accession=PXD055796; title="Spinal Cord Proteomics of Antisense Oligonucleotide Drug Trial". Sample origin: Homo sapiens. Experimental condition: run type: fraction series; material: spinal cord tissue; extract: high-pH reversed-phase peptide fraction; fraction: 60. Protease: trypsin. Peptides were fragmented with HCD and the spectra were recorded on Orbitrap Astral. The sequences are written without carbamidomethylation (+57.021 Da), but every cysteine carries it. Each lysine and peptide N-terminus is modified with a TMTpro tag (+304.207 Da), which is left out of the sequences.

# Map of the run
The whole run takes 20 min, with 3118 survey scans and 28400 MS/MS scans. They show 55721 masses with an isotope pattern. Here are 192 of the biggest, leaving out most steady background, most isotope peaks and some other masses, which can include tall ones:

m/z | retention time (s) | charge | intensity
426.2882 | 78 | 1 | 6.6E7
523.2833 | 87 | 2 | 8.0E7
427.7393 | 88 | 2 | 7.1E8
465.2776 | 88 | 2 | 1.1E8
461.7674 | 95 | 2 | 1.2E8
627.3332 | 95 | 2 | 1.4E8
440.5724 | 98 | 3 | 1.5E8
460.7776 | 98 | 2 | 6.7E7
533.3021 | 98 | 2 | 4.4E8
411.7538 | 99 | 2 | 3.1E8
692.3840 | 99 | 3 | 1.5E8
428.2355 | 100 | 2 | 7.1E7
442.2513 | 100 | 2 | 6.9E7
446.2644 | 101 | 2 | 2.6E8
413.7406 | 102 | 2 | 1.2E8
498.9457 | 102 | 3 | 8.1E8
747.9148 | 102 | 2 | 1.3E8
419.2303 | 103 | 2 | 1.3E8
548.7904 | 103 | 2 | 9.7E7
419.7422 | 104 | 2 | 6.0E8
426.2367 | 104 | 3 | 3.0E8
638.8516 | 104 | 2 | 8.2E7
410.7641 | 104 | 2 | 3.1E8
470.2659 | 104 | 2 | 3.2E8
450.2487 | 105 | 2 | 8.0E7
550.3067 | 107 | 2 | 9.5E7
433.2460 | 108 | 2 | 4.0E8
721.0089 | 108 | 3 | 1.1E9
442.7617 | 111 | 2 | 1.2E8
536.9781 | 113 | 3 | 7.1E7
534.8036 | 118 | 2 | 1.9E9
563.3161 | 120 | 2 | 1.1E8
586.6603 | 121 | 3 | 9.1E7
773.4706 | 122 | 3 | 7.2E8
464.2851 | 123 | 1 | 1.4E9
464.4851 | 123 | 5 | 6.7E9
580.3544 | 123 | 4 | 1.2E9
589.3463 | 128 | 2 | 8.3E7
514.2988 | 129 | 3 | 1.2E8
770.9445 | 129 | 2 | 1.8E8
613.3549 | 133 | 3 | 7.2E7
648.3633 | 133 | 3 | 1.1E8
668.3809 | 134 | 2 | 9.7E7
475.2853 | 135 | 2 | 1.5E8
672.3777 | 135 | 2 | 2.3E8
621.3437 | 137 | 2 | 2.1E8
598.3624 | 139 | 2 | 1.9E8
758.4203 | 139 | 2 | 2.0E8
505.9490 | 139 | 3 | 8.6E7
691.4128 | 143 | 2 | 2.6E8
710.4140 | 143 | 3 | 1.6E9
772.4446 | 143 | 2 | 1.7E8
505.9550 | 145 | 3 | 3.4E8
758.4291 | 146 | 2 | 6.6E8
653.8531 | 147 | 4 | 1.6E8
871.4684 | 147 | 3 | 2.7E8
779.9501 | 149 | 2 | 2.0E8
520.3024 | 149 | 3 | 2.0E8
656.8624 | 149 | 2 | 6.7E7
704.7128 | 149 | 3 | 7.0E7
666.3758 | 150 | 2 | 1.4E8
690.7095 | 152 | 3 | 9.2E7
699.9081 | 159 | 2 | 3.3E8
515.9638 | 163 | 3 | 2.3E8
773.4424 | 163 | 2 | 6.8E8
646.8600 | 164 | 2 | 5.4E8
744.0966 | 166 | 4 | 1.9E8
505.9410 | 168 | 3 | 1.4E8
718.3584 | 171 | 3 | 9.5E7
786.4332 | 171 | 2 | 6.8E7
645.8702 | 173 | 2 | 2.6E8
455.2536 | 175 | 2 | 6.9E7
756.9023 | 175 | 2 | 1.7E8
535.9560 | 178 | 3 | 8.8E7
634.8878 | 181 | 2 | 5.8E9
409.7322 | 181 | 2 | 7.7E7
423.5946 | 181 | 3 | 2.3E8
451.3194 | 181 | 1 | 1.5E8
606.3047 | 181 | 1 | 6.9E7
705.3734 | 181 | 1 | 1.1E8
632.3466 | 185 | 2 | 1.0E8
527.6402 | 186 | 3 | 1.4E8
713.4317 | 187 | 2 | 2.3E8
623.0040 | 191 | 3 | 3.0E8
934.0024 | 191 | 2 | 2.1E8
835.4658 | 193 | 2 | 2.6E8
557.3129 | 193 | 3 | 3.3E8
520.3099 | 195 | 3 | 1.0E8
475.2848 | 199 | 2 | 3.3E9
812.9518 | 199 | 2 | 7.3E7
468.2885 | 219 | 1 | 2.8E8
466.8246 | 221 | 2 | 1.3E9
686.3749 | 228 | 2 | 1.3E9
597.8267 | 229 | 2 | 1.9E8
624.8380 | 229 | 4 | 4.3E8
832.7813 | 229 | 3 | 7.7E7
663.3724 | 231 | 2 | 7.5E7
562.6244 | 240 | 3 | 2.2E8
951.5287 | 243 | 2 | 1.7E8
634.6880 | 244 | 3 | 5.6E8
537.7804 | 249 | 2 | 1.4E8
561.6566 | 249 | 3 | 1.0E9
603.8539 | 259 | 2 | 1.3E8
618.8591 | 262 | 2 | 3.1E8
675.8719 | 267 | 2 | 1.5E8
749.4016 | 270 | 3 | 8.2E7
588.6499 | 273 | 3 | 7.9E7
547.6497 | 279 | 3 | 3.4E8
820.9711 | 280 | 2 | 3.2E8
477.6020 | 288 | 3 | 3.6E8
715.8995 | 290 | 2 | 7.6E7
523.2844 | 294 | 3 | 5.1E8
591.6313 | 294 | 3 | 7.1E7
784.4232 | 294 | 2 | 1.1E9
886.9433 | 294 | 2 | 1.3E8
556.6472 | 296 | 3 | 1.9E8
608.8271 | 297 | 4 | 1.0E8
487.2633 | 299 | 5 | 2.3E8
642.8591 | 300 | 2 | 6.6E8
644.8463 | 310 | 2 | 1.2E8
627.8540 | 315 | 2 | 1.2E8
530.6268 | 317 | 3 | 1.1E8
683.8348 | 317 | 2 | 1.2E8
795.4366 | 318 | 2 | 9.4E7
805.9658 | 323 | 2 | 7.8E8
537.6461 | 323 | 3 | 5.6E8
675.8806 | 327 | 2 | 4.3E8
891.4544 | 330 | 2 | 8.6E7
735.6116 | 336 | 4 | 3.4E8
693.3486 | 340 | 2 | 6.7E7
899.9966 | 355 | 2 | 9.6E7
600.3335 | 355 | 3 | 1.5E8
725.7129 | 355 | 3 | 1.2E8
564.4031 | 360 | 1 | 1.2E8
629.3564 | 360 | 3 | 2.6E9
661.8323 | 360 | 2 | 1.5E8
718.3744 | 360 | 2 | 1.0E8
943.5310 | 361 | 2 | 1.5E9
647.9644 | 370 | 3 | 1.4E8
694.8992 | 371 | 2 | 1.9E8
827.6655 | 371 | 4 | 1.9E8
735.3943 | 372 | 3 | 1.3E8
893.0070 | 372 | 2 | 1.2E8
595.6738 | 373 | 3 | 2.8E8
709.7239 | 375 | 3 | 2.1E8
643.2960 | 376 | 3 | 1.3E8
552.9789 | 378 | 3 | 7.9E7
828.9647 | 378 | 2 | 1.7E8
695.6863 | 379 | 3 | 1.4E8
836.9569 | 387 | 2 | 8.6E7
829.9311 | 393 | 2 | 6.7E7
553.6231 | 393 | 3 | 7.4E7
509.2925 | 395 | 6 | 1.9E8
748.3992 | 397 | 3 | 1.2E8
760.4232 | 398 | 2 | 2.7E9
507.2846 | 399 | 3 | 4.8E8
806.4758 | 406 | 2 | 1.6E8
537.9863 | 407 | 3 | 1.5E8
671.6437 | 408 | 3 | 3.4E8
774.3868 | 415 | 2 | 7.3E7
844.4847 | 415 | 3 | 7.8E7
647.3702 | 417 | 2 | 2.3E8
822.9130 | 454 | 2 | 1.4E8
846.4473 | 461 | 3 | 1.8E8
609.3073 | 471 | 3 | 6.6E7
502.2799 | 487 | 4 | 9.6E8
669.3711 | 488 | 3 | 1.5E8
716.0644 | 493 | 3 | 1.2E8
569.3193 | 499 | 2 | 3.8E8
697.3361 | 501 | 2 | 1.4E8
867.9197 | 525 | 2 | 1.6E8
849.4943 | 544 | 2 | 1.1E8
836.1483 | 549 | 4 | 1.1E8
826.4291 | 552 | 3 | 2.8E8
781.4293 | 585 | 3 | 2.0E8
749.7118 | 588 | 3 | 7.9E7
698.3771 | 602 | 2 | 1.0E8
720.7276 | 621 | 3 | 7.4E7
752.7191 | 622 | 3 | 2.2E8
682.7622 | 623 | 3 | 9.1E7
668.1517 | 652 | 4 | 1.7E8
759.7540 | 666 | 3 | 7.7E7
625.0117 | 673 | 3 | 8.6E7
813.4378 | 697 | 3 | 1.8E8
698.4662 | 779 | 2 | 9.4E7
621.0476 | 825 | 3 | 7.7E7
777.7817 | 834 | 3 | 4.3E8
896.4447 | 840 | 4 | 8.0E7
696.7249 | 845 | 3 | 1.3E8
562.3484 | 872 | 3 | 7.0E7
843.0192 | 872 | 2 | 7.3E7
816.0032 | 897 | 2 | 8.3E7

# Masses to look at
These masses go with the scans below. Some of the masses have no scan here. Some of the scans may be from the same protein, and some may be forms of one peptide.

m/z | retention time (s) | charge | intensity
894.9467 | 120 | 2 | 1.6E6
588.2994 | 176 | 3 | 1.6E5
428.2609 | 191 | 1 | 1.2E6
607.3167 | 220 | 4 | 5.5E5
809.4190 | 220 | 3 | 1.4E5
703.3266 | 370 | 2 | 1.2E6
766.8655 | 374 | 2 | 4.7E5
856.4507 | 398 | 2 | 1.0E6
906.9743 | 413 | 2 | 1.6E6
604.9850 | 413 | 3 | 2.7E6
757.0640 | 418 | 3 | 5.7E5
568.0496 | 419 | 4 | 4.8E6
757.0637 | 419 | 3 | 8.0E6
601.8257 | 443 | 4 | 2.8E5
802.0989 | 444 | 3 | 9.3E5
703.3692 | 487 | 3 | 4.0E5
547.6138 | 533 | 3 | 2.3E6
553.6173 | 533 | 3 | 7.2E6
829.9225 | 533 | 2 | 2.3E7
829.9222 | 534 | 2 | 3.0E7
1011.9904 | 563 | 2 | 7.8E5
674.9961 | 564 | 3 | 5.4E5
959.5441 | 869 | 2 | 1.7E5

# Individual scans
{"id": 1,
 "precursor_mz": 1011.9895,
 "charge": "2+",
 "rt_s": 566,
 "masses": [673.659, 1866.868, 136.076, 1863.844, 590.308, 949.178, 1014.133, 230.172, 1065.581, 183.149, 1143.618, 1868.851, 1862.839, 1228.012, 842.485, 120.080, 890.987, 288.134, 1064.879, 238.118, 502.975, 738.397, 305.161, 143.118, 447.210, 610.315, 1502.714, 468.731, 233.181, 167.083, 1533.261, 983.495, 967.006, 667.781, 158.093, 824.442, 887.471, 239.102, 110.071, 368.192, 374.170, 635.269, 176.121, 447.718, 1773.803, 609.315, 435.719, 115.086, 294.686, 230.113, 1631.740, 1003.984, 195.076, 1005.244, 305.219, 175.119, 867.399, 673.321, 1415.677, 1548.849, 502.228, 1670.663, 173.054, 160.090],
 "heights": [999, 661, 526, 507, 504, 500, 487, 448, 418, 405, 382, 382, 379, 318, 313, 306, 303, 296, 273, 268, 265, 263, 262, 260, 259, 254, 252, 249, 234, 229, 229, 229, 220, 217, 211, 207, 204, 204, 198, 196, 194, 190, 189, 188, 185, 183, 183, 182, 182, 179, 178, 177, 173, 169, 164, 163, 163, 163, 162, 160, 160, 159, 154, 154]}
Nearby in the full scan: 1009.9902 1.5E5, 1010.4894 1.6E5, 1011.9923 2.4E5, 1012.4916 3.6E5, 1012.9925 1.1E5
Peak identities:
175.119  y_1
609.315  y_4
1502.714  y_12
1631.740  y_13
158.093  y_1-NH3
305.161  y_2-NH3
120.080  imm(F)
Candidate peptides:
- SETNAETFTEWTFR (prob. 0.90)
From: Sodium channel regulatory subunit beta-1 (SCN1B, Q07699)

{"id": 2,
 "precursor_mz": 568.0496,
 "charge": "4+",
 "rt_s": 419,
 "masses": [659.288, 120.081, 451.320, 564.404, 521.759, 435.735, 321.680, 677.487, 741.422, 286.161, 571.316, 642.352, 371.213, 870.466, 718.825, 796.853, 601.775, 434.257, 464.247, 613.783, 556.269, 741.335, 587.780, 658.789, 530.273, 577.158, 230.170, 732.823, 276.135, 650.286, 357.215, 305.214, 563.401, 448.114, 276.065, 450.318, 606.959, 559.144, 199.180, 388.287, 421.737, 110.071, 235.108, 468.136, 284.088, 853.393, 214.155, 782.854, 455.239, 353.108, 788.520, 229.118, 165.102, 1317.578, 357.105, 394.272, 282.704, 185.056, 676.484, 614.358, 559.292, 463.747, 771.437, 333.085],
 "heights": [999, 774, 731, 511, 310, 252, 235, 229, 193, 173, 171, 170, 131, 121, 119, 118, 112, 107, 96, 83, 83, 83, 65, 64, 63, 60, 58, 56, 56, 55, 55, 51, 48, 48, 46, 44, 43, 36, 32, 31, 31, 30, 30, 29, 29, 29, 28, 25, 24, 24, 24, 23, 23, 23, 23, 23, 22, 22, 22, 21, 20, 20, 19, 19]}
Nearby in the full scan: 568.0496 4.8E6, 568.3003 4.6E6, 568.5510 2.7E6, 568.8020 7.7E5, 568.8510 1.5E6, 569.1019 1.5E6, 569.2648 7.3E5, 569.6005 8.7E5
Peak identities:
451.320  y_1
564.404  y_2
282.704  y_2++
677.487  y_3
434.257  b_1
571.316  b_2
286.161  b_2++
642.352  b_3
321.680  b_3++
741.422  b_4
371.213  b_4++
870.466  b_5
435.735  b_5++
464.247  b_6++
521.759  b_7++
601.775  b_8++
1317.578  b_9
659.288  b_9++
732.823  b_10++
796.853  b_11++
853.393  b_12++
788.520  y_4-NH3
455.239  b_6-H2O++
650.286  b_9-H2O++
614.358  a_3
229.118  int(VE)
276.065  int(DC)
276.135  int(FQ)
333.085  int(GDC)
448.114  int(GDCD)
110.071  imm(H)
120.081  imm(F)
305.214  tag ion
Candidate peptides:
- EHAVEGDCDFQLLK (prob. 0.99)
From: Alpha-2-HS-glycoprotein (AHSG, P02765)

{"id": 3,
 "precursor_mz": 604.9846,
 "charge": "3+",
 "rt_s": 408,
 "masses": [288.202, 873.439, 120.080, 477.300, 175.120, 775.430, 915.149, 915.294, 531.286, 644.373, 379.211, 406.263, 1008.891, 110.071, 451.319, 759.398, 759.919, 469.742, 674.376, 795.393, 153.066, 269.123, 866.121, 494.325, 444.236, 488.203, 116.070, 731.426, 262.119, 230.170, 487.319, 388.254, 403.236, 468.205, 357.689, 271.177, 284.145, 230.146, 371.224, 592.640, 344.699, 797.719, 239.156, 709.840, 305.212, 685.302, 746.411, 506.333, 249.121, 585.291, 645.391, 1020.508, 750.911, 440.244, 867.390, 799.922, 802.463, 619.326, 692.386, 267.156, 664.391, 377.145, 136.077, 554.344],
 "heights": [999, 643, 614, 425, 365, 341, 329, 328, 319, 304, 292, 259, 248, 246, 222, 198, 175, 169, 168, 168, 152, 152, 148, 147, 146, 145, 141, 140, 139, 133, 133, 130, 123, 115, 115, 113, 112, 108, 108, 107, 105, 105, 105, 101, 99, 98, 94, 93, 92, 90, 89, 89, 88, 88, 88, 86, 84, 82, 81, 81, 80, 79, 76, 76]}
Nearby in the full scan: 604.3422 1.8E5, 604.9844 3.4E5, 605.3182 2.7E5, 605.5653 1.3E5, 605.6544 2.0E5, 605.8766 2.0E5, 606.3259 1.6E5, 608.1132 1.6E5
Peak identities:
175.120  y_1
288.202  y_2
403.236  y_3
531.286  y_4
644.373  y_5
759.398  y_6
873.439  y_7
1020.508  y_8
406.263  b_1
477.300  b_2
692.386  b_4
271.177  y_2-NH3
674.376  b_4-H2O
775.430  b_5-H2O
664.391  a_4
249.121  int(TF)
262.119  int(FN)
377.145  int(FND)
120.080  imm(F)
305.212  tag ion
Candidate peptides:
- TAQSTFNDLQDLR (prob. 0.99)
From: Ras-related protein Rap-1A (RAP1A, P62834) (or a close relative)

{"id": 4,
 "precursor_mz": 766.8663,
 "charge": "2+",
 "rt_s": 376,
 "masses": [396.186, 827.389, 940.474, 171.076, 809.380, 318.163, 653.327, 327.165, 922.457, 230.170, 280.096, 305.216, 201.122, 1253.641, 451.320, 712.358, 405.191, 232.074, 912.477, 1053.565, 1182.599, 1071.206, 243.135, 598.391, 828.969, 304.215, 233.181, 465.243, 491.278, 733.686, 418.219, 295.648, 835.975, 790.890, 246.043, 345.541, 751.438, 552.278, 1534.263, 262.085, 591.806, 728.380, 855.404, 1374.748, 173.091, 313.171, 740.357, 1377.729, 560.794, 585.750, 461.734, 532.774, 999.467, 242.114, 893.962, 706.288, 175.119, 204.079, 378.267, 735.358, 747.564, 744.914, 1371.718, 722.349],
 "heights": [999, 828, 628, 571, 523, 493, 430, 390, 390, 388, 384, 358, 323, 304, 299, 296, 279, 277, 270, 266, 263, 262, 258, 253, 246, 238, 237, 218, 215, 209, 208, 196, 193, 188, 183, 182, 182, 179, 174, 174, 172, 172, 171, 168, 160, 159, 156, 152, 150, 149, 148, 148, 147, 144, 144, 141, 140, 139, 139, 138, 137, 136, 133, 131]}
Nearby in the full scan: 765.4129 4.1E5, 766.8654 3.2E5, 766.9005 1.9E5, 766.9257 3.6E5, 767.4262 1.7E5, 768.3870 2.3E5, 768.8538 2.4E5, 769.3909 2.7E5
Peak identities:
280.096  y_2
465.243  b_1
552.278  b_2
653.327  b_3
740.357  b_4
827.389  b_5
940.474  b_6
1053.565  b_7
1182.599  b_8
1253.641  b_9
262.085  y_2-H2O
722.349  b_4-H2O
809.380  b_5-H2O
922.457  b_6-H2O
712.358  a_4
912.477  a_6
305.216  tag ion
Candidate peptides:
- CSTSSLLEACT (prob. 0.99)
From: Serotransferrin (TF, P02787)

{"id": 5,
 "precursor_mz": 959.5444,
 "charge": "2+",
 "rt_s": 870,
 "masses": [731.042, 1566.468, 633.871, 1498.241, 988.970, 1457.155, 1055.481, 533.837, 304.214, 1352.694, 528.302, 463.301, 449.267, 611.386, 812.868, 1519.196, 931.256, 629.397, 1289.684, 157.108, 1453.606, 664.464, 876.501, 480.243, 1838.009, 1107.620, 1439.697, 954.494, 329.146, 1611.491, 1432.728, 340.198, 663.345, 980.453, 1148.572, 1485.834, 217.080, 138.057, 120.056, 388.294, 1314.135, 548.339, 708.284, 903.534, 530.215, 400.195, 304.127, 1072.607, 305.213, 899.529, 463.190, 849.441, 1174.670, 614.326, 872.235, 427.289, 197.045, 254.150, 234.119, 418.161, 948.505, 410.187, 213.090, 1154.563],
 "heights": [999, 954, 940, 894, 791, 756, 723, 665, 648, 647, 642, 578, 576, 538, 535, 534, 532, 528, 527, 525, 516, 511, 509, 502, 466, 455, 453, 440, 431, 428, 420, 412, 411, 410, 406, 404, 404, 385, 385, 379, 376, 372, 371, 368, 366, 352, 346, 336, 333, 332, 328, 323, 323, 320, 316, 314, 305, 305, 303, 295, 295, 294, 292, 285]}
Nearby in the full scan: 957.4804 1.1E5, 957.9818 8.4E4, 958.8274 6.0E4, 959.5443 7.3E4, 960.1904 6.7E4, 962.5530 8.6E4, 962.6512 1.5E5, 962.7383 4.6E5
Peak identities:
629.397  y_5
1485.834  y_13
849.441  b_5
948.505  b_6
1174.670  b_8
1289.684  b_9
611.386  y_5-H2O
Candidate peptides:
- QAEESVLIDILEVR (prob. 0.90)
From: VPS10 domain-containing receptor SorCS2 (SORCS2, Q96PQ0)

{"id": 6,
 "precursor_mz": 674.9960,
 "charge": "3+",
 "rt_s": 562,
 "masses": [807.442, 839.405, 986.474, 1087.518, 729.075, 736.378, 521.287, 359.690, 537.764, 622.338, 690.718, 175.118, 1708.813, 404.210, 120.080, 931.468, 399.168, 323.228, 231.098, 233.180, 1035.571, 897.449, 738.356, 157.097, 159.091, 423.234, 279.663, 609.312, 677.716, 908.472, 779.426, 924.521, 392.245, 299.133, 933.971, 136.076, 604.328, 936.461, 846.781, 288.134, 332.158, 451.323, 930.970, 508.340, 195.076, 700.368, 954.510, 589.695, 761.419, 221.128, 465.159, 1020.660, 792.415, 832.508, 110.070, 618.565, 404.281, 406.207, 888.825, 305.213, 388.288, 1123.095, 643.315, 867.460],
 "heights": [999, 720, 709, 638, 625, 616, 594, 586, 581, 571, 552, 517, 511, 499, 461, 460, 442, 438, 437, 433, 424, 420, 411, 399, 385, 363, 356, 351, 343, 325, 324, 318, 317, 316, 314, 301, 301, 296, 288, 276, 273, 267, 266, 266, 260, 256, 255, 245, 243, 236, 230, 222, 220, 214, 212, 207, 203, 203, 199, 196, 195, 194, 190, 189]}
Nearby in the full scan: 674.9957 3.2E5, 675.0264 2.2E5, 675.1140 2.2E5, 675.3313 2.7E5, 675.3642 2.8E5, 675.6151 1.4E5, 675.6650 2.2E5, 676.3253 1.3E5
Peak identities:
175.118  y_1
423.234  y_3
609.312  y_4
738.356  y_5
839.405  y_6
986.474  y_7
1087.518  y_8
392.245  b_1
521.287  b_2
622.338  b_3
736.378  b_4
936.461  b_6
406.207  y_3-NH3
604.328  b_3-H2O
120.080  imm(F)
159.091  imm(W)
305.213  tag ion
Candidate peptides:
- SETNAETFTEWTFR (prob. 0.99)
From: Sodium channel regulatory subunit beta-1 (SCN1B, Q07699)

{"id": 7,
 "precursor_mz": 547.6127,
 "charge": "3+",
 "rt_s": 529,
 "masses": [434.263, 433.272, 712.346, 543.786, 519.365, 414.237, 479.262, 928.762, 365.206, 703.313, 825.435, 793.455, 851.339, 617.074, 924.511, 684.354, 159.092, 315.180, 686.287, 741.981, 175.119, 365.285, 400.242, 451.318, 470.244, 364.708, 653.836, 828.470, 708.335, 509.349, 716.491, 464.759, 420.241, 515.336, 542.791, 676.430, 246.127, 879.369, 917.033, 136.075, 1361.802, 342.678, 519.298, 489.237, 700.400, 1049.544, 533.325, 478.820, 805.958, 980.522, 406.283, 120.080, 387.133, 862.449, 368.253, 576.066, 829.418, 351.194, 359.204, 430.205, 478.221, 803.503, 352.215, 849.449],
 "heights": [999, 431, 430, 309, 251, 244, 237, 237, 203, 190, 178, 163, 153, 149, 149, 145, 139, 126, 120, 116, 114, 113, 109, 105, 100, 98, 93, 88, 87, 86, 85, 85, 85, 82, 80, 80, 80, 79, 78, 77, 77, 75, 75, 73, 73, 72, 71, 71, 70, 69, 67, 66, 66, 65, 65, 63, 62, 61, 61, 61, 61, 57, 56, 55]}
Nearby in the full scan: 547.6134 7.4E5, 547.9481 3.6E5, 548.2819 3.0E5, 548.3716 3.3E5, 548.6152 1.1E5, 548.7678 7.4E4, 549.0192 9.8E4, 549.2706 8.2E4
Peak identities:
175.119  y_1
315.180  y_3
430.205  y_4
703.313  y_6
420.241  b_1
712.346  b_3
825.435  b_4
686.287  y_6-NH3
684.354  a_3
136.075  imm(Y)
Candidate peptides:
- DYELLCLDGT(-18.01)R (prob. 0.85)
From: Serotransferrin (TF, P02787)

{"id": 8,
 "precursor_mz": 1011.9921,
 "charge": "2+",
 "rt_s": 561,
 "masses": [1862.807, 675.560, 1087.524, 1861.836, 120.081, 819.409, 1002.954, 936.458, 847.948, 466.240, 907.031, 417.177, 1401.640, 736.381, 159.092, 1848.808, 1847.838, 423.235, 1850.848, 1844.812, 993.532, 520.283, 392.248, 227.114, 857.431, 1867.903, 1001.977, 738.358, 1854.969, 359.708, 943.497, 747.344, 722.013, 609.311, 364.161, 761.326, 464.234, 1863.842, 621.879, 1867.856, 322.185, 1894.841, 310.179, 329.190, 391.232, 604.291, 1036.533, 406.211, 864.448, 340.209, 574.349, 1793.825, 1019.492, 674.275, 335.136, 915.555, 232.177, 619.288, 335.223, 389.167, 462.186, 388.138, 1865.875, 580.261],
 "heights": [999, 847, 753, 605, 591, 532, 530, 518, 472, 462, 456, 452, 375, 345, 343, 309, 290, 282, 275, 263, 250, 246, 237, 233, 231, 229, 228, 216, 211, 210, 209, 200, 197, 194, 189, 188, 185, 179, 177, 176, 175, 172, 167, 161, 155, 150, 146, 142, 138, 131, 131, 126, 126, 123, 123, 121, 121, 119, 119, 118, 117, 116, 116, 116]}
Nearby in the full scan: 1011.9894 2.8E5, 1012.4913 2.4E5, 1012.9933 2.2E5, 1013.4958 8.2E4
Same neutral mass as scan 6, at another charge and at about the same time. Shared peaks include scan 6's b_1, b_4, b_6, y_3, y_4, y_5 and y_8.
Peak identities:
322.185  y_2
423.235  y_3
609.311  y_4
738.358  y_5
1087.524  y_8
1401.640  y_11
392.248  b_1
736.381  b_4
936.458  b_6
406.211  y_3-NH3
1019.492  b_7-H2O
417.177  int(TEW)
120.081  imm(F)
159.092  imm(W)
Candidate peptides:
- SETNAETFTEWTFR (prob. 0.99)
From: Sodium channel regulatory subunit beta-1 (SCN1B, Q07699)

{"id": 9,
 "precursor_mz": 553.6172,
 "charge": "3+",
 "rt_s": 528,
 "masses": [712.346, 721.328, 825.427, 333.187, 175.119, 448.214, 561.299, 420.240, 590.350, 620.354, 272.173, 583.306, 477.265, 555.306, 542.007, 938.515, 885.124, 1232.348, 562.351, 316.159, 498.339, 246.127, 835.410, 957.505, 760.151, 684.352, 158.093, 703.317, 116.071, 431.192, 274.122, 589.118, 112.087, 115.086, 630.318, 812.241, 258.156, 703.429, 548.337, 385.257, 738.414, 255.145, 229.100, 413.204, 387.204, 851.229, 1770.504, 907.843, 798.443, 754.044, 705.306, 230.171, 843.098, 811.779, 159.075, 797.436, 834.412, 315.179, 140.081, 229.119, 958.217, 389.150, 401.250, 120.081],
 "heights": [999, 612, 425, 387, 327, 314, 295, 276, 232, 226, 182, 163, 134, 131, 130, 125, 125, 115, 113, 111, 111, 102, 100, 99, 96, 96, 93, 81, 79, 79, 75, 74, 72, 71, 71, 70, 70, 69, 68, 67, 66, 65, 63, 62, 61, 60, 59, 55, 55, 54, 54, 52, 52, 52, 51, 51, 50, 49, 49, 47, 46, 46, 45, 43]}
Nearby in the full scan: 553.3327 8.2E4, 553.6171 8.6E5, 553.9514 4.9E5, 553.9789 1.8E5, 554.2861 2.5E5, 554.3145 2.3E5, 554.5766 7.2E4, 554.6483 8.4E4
Against scan 7, this peptide measures about 18.01 Da heavier. Shared peaks include scan 7's b_1, b_3, b_4 and y_1. Shifted by that mass: that scan's y_3 to 333.187, y_4 to 448.214, y_6 to 721.328.
Peak identities:
175.119  y_1
333.187  y_3
448.214  y_4
561.299  y_5
721.328  y_6
834.412  y_7
420.240  b_1
583.306  b_2
712.346  b_3
825.427  b_4
938.515  b_5
158.093  y_1-NH3
258.156  y_2-H2O
315.179  y_3-H2O
316.159  y_3-NH3
431.192  y_4-NH3
703.317  y_6-H2O
555.306  a_2
684.352  a_3
797.436  a_4
159.075  int(GT)
229.119  int(LD)
246.127  int(LC-CO)
274.122  int(LC)
387.204  int(LLC)
389.150  int(CLD)
112.087  imm(R-NH3)
Candidate peptides:
- DYELLCLDGTR (prob. 0.99)
From: Serotransferrin (TF, P02787)

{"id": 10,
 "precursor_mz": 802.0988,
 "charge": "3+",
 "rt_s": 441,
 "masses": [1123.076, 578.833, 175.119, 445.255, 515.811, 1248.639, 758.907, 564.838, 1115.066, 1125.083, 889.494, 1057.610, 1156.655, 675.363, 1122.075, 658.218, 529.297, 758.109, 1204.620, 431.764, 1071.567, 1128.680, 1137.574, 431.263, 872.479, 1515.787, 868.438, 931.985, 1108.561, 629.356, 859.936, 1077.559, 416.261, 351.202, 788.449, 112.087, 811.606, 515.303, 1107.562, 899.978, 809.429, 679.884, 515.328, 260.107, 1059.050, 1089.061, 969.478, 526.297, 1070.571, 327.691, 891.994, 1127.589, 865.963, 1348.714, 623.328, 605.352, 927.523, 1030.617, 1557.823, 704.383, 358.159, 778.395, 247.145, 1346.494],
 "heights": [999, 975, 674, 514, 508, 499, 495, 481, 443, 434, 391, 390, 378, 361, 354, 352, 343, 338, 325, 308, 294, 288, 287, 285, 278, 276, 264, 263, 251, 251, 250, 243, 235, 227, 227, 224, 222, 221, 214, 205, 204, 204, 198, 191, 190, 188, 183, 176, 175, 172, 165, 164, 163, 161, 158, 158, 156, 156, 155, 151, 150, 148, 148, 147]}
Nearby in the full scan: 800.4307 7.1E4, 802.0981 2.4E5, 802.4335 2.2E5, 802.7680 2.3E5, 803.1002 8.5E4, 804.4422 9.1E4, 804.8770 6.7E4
Peak identities:
175.119  y_1
416.261  y_4
515.328  y_5
675.363  y_6
788.449  y_7
1248.639  y_11
889.494  b_5
445.255  b_5++
1057.610  b_7
529.297  b_7++
1156.655  b_8
578.833  b_8++
629.356  b_9++
1515.787  b_11
872.479  b_5-NH3
1071.567  b_17-NH3++
112.087  imm(R-NH3)
Candidate peptides:
- IRGEEPAVTEETLCVGLAR (prob. 0.99)
From: Diphthine methyl ester synthase (DPH5, Q9H2P9)

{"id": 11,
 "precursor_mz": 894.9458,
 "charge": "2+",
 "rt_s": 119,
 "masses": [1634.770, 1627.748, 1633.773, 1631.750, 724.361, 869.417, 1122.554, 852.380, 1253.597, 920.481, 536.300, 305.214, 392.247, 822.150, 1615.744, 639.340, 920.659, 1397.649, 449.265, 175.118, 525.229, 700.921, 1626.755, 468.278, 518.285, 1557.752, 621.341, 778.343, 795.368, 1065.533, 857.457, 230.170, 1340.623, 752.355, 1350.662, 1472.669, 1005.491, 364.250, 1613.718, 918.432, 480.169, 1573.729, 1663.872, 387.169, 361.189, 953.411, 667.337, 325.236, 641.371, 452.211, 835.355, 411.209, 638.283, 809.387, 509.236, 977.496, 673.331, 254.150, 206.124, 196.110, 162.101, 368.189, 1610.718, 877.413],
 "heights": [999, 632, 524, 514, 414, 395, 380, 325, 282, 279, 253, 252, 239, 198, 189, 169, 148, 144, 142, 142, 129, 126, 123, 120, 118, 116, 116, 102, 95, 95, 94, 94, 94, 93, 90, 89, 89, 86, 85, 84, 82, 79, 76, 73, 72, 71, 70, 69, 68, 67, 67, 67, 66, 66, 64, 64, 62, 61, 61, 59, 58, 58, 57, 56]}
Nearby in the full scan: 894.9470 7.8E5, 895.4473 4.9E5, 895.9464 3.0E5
Peak identities:
175.118  y_1
361.189  y_3
869.417  y_9
1065.533  y_11
1122.554  y_12
1253.597  y_13
1340.623  y_14
1397.649  y_15
392.247  b_1
449.265  b_2
536.300  b_3
667.337  b_4
724.361  b_5
920.481  b_7
977.496  b_8
795.368  y_8-NH3
852.380  y_9-NH3
518.285  b_3-H2O
364.250  a_1
254.150  int(GPV)
452.211  int(PP(+15.99)GP(+15.99)A)
509.236  int(PP(+15.99)GP(+15.99)AG)
305.214  tag ion
Candidate peptides:
- SGSMGPVGPP(+15.99)GP(+15.99)AGER (prob. 0.35)
- SGSMGPVGP(+15.99)P(+15.99)GPAGER (prob. 0.35)
Too few site-determining ions to place the modification firmly.
From: Collagen alpha-1(XVI) chain (COL16A1, Q07092), if the peptide is right

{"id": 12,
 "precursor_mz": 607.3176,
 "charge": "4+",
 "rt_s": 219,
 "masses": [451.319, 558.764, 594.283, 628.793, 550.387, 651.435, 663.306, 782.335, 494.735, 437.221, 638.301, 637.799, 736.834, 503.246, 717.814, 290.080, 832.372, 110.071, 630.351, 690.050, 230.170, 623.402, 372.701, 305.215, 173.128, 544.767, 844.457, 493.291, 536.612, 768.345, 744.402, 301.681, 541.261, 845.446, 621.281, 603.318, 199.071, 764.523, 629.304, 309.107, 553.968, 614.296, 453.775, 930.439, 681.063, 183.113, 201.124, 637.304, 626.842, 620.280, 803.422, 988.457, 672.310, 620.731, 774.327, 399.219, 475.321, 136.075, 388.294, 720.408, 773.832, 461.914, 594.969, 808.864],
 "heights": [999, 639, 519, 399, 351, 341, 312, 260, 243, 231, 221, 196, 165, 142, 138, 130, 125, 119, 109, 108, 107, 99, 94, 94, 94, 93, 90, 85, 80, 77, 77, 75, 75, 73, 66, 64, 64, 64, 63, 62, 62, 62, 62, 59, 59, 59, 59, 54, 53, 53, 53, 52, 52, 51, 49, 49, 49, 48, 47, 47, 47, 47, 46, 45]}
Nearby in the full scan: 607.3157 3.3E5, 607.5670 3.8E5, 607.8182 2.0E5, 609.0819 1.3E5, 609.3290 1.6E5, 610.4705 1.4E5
Peak identities:
451.319  y_1
550.387  y_2
651.435  y_3
764.523  y_4
493.291  b_2
630.351  b_3
372.701  b_4++
437.221  b_5++
988.457  b_6
494.735  b_6++
558.764  b_7++
594.283  b_8++
637.799  b_9++
717.814  b_10++
782.335  b_11++
628.793  b_9-H2O++
173.128  int(TV-CO)
183.113  int(TV-H2O)
201.124  int(TV)
290.080  int(CE)
110.071  imm(H)
305.215  tag ion
638.301  b_9++ isotope
Candidate peptides:
- STHNEDQASCEVLTVK (prob. 0.99)
From: Protein phosphatase 1H (PPM1H, Q9ULR3)

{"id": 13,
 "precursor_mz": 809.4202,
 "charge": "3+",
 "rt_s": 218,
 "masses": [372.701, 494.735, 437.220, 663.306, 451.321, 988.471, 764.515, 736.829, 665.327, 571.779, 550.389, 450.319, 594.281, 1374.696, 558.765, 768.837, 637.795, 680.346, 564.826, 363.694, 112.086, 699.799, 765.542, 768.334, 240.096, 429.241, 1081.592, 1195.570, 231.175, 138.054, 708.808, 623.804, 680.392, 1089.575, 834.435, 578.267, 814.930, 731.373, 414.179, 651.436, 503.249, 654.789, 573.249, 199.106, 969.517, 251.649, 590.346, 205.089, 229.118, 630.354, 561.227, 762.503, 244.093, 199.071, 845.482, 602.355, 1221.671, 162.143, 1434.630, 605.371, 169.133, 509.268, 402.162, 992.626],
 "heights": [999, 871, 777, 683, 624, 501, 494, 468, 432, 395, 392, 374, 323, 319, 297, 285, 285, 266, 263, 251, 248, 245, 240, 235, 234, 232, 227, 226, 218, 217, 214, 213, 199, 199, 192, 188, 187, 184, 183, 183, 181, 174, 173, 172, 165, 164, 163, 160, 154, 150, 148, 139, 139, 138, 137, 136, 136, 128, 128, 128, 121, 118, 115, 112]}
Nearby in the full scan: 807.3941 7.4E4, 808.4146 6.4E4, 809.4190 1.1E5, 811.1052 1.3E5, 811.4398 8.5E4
Same neutral mass as scan 12, in a different charge state and at about the same time. Recurring here: scan 12's b_6++, b_7++, b_8++, b_9++, y_1, y_2, y_3 and y_4.
Peak identities:
451.321  y_1
550.389  y_2
651.436  y_3
764.515  y_4
992.626  y_6
630.354  b_3
372.701  b_4++
437.220  b_5++
988.471  b_6
494.735  b_6++
558.765  b_7++
594.281  b_8++
637.795  b_9++
1434.630  b_10
1221.671  y_8-H2O
363.694  b_4-H2O++
708.808  b_10-H2O++
602.355  a_3
229.118  int(EV)
244.093  int(NE)
402.162  int(DQAS)
Candidate peptides:
- STHNEDQASCEVLTVK (prob. 0.99)
From: Protein phosphatase 1H (PPM1H, Q9ULR3)

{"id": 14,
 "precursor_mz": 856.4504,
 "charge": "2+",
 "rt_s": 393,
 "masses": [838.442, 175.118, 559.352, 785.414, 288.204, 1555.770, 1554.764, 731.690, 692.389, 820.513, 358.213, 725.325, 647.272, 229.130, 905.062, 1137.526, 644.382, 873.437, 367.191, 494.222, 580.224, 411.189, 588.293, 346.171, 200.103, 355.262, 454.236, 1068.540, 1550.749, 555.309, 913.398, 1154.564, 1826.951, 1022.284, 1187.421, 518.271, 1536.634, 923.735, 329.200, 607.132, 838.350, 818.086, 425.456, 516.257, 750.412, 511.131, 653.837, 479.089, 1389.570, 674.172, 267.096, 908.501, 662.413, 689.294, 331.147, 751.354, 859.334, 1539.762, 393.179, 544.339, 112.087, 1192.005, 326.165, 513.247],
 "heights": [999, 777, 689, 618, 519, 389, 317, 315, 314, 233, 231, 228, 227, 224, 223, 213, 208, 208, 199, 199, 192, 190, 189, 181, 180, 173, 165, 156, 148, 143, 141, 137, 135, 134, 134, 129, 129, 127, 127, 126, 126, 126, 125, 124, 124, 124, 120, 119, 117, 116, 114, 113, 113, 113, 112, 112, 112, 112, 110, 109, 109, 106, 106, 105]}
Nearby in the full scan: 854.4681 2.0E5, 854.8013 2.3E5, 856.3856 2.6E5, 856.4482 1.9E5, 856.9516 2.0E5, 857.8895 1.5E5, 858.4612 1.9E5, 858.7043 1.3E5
Against scan 3, the neutral mass is about 101.05 Da lighter. Shared peaks include that scan's y_1, y_2, y_5 and y_7.
Peak identities:
175.118  y_1
288.204  y_2
644.382  y_5
873.437  y_7
692.389  b_4
1068.540  b_7
112.087  imm(R-NH3)
Candidate peptides:
- AQSTFNDLQDLR (prob. 0.60)
From: Ras-related protein Rap-1A (RAP1A, P62834) (or a close relative), if the peptide is right

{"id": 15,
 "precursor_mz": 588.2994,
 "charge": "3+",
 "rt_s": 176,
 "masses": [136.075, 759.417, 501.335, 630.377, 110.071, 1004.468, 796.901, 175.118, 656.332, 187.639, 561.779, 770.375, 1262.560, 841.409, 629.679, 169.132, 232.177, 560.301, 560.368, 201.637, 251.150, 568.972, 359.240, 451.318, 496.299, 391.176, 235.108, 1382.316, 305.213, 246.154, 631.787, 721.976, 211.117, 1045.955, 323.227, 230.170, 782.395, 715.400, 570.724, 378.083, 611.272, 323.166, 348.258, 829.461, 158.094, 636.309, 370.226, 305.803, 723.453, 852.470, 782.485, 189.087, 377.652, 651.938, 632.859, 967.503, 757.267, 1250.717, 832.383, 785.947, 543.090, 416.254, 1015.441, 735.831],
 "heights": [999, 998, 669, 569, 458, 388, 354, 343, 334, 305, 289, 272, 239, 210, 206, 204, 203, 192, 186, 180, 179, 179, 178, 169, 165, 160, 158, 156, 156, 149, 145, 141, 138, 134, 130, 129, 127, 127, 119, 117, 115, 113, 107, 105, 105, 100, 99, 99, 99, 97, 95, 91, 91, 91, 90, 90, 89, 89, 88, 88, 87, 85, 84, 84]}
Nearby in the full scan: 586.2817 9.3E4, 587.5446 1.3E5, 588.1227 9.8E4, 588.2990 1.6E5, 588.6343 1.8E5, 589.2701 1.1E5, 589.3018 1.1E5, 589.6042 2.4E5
Peak identities:
175.118  y_1
246.154  y_2
359.240  y_3
496.299  y_4
656.332  y_5
770.375  y_6
841.409  y_7
1004.468  y_8
1262.560  y_10
631.787  y_10++
501.335  b_2
630.377  b_3
759.417  b_4
158.094  y_1-NH3
235.108  int(YA)
251.150  int(HL)
110.071  imm(H)
136.075  imm(Y)
305.213  tag ion
Candidate peptides:
- PVEEYANCHLAR (prob. 0.99)
From: Serotransferrin (TF, P02787)

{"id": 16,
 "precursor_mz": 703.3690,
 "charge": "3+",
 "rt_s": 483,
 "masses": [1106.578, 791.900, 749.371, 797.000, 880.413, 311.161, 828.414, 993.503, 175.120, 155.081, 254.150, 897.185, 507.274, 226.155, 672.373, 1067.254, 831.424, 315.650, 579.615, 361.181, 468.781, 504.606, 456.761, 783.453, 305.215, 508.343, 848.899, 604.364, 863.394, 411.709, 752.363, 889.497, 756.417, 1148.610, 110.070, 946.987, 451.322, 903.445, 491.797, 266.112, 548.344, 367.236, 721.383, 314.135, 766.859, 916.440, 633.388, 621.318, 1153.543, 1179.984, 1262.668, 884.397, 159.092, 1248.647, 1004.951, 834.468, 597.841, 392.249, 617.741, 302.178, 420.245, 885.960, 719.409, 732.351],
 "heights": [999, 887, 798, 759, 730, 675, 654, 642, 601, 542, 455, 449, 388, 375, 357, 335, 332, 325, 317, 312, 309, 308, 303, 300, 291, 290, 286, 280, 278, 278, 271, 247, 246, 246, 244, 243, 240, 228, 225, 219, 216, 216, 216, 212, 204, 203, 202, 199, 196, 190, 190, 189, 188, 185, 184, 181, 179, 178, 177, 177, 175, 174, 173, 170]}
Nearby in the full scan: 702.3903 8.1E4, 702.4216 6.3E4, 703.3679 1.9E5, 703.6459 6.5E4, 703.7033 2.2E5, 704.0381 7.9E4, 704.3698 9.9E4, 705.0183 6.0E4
Peak identities:
175.120  y_1
361.181  y_3
752.363  y_6
880.413  y_7
993.503  y_8
1106.578  y_9
1262.668  y_11
392.249  b_1
507.274  b_2
621.318  b_3
749.371  b_4
903.445  b_6
863.394  y_7-NH3
732.351  b_4-NH3
828.414  b_5-H2O
721.383  a_4
254.150  int(PGV)
367.236  int(PGVL)
305.215  tag ion
Candidate peptides:
- SDNQPGVLIQVYEGER (prob. 0.99)
From: Heat shock cognate 71 kDa protein (HSPA8, P11142) (or a close relative)

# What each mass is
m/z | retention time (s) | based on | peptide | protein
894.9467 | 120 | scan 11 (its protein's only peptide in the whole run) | SGSMGPVGPP(+15.99)GP(+15.99)AGER (only a guess) | COL16A1, if the peptide is right (rests on one peptide)
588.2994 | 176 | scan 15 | PVEEYANCHLAR | TF
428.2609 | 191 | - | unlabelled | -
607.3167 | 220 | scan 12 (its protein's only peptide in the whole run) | STHNEDQASCEVLTVK | PPM1H (rests on one peptide)
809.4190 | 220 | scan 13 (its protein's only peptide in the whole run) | STHNEDQASCEVLTVK | PPM1H (rests on one peptide)
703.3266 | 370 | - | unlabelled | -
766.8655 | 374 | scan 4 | CSTSSLLEACT | TF
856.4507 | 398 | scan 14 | AQSTFNDLQDLR (uncertain) | RAP1A (or a close relative), if the peptide is right
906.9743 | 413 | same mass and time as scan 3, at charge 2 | TAQSTFNDLQDLR | RAP1A (or a close relative)
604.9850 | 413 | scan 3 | TAQSTFNDLQDLR | RAP1A (or a close relative)
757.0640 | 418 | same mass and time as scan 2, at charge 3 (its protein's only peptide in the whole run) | EHAVEGDCDFQLLK | AHSG (rests on one peptide)
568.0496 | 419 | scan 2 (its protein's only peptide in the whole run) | EHAVEGDCDFQLLK | AHSG (rests on one peptide)
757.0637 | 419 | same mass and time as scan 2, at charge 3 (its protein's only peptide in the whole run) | EHAVEGDCDFQLLK | AHSG (rests on one peptide)
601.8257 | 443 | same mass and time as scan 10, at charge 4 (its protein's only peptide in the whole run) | IRGEEPAVTEETLCVGLAR | DPH5 (rests on one peptide)
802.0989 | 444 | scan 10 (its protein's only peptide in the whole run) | IRGEEPAVTEETLCVGLAR | DPH5 (rests on one peptide)
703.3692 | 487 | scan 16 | SDNQPGVLIQVYEGER | HSPA8 (or a close relative)
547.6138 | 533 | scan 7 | DYELLCLDGT(-18.01)R | TF
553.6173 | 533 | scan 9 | DYELLCLDGTR | TF
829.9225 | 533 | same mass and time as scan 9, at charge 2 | DYELLCLDGTR | TF
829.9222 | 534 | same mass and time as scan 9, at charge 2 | DYELLCLDGTR | TF
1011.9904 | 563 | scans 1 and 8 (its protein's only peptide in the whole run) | SETNAETFTEWTFR | SCN1B (rests on one peptide)
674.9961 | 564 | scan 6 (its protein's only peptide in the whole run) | SETNAETFTEWTFR | SCN1B (rests on one peptide)
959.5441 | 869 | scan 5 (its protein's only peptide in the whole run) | QAEESVLIDILEVR | SORCS2 (rests on one peptide)

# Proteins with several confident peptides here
- Scans 4, 7, 9 and 15: 3 peptides of Serotransferrin (TF, P02787). These scans cover residues 577-587, 589-600 and 684-694 of its 698 residues.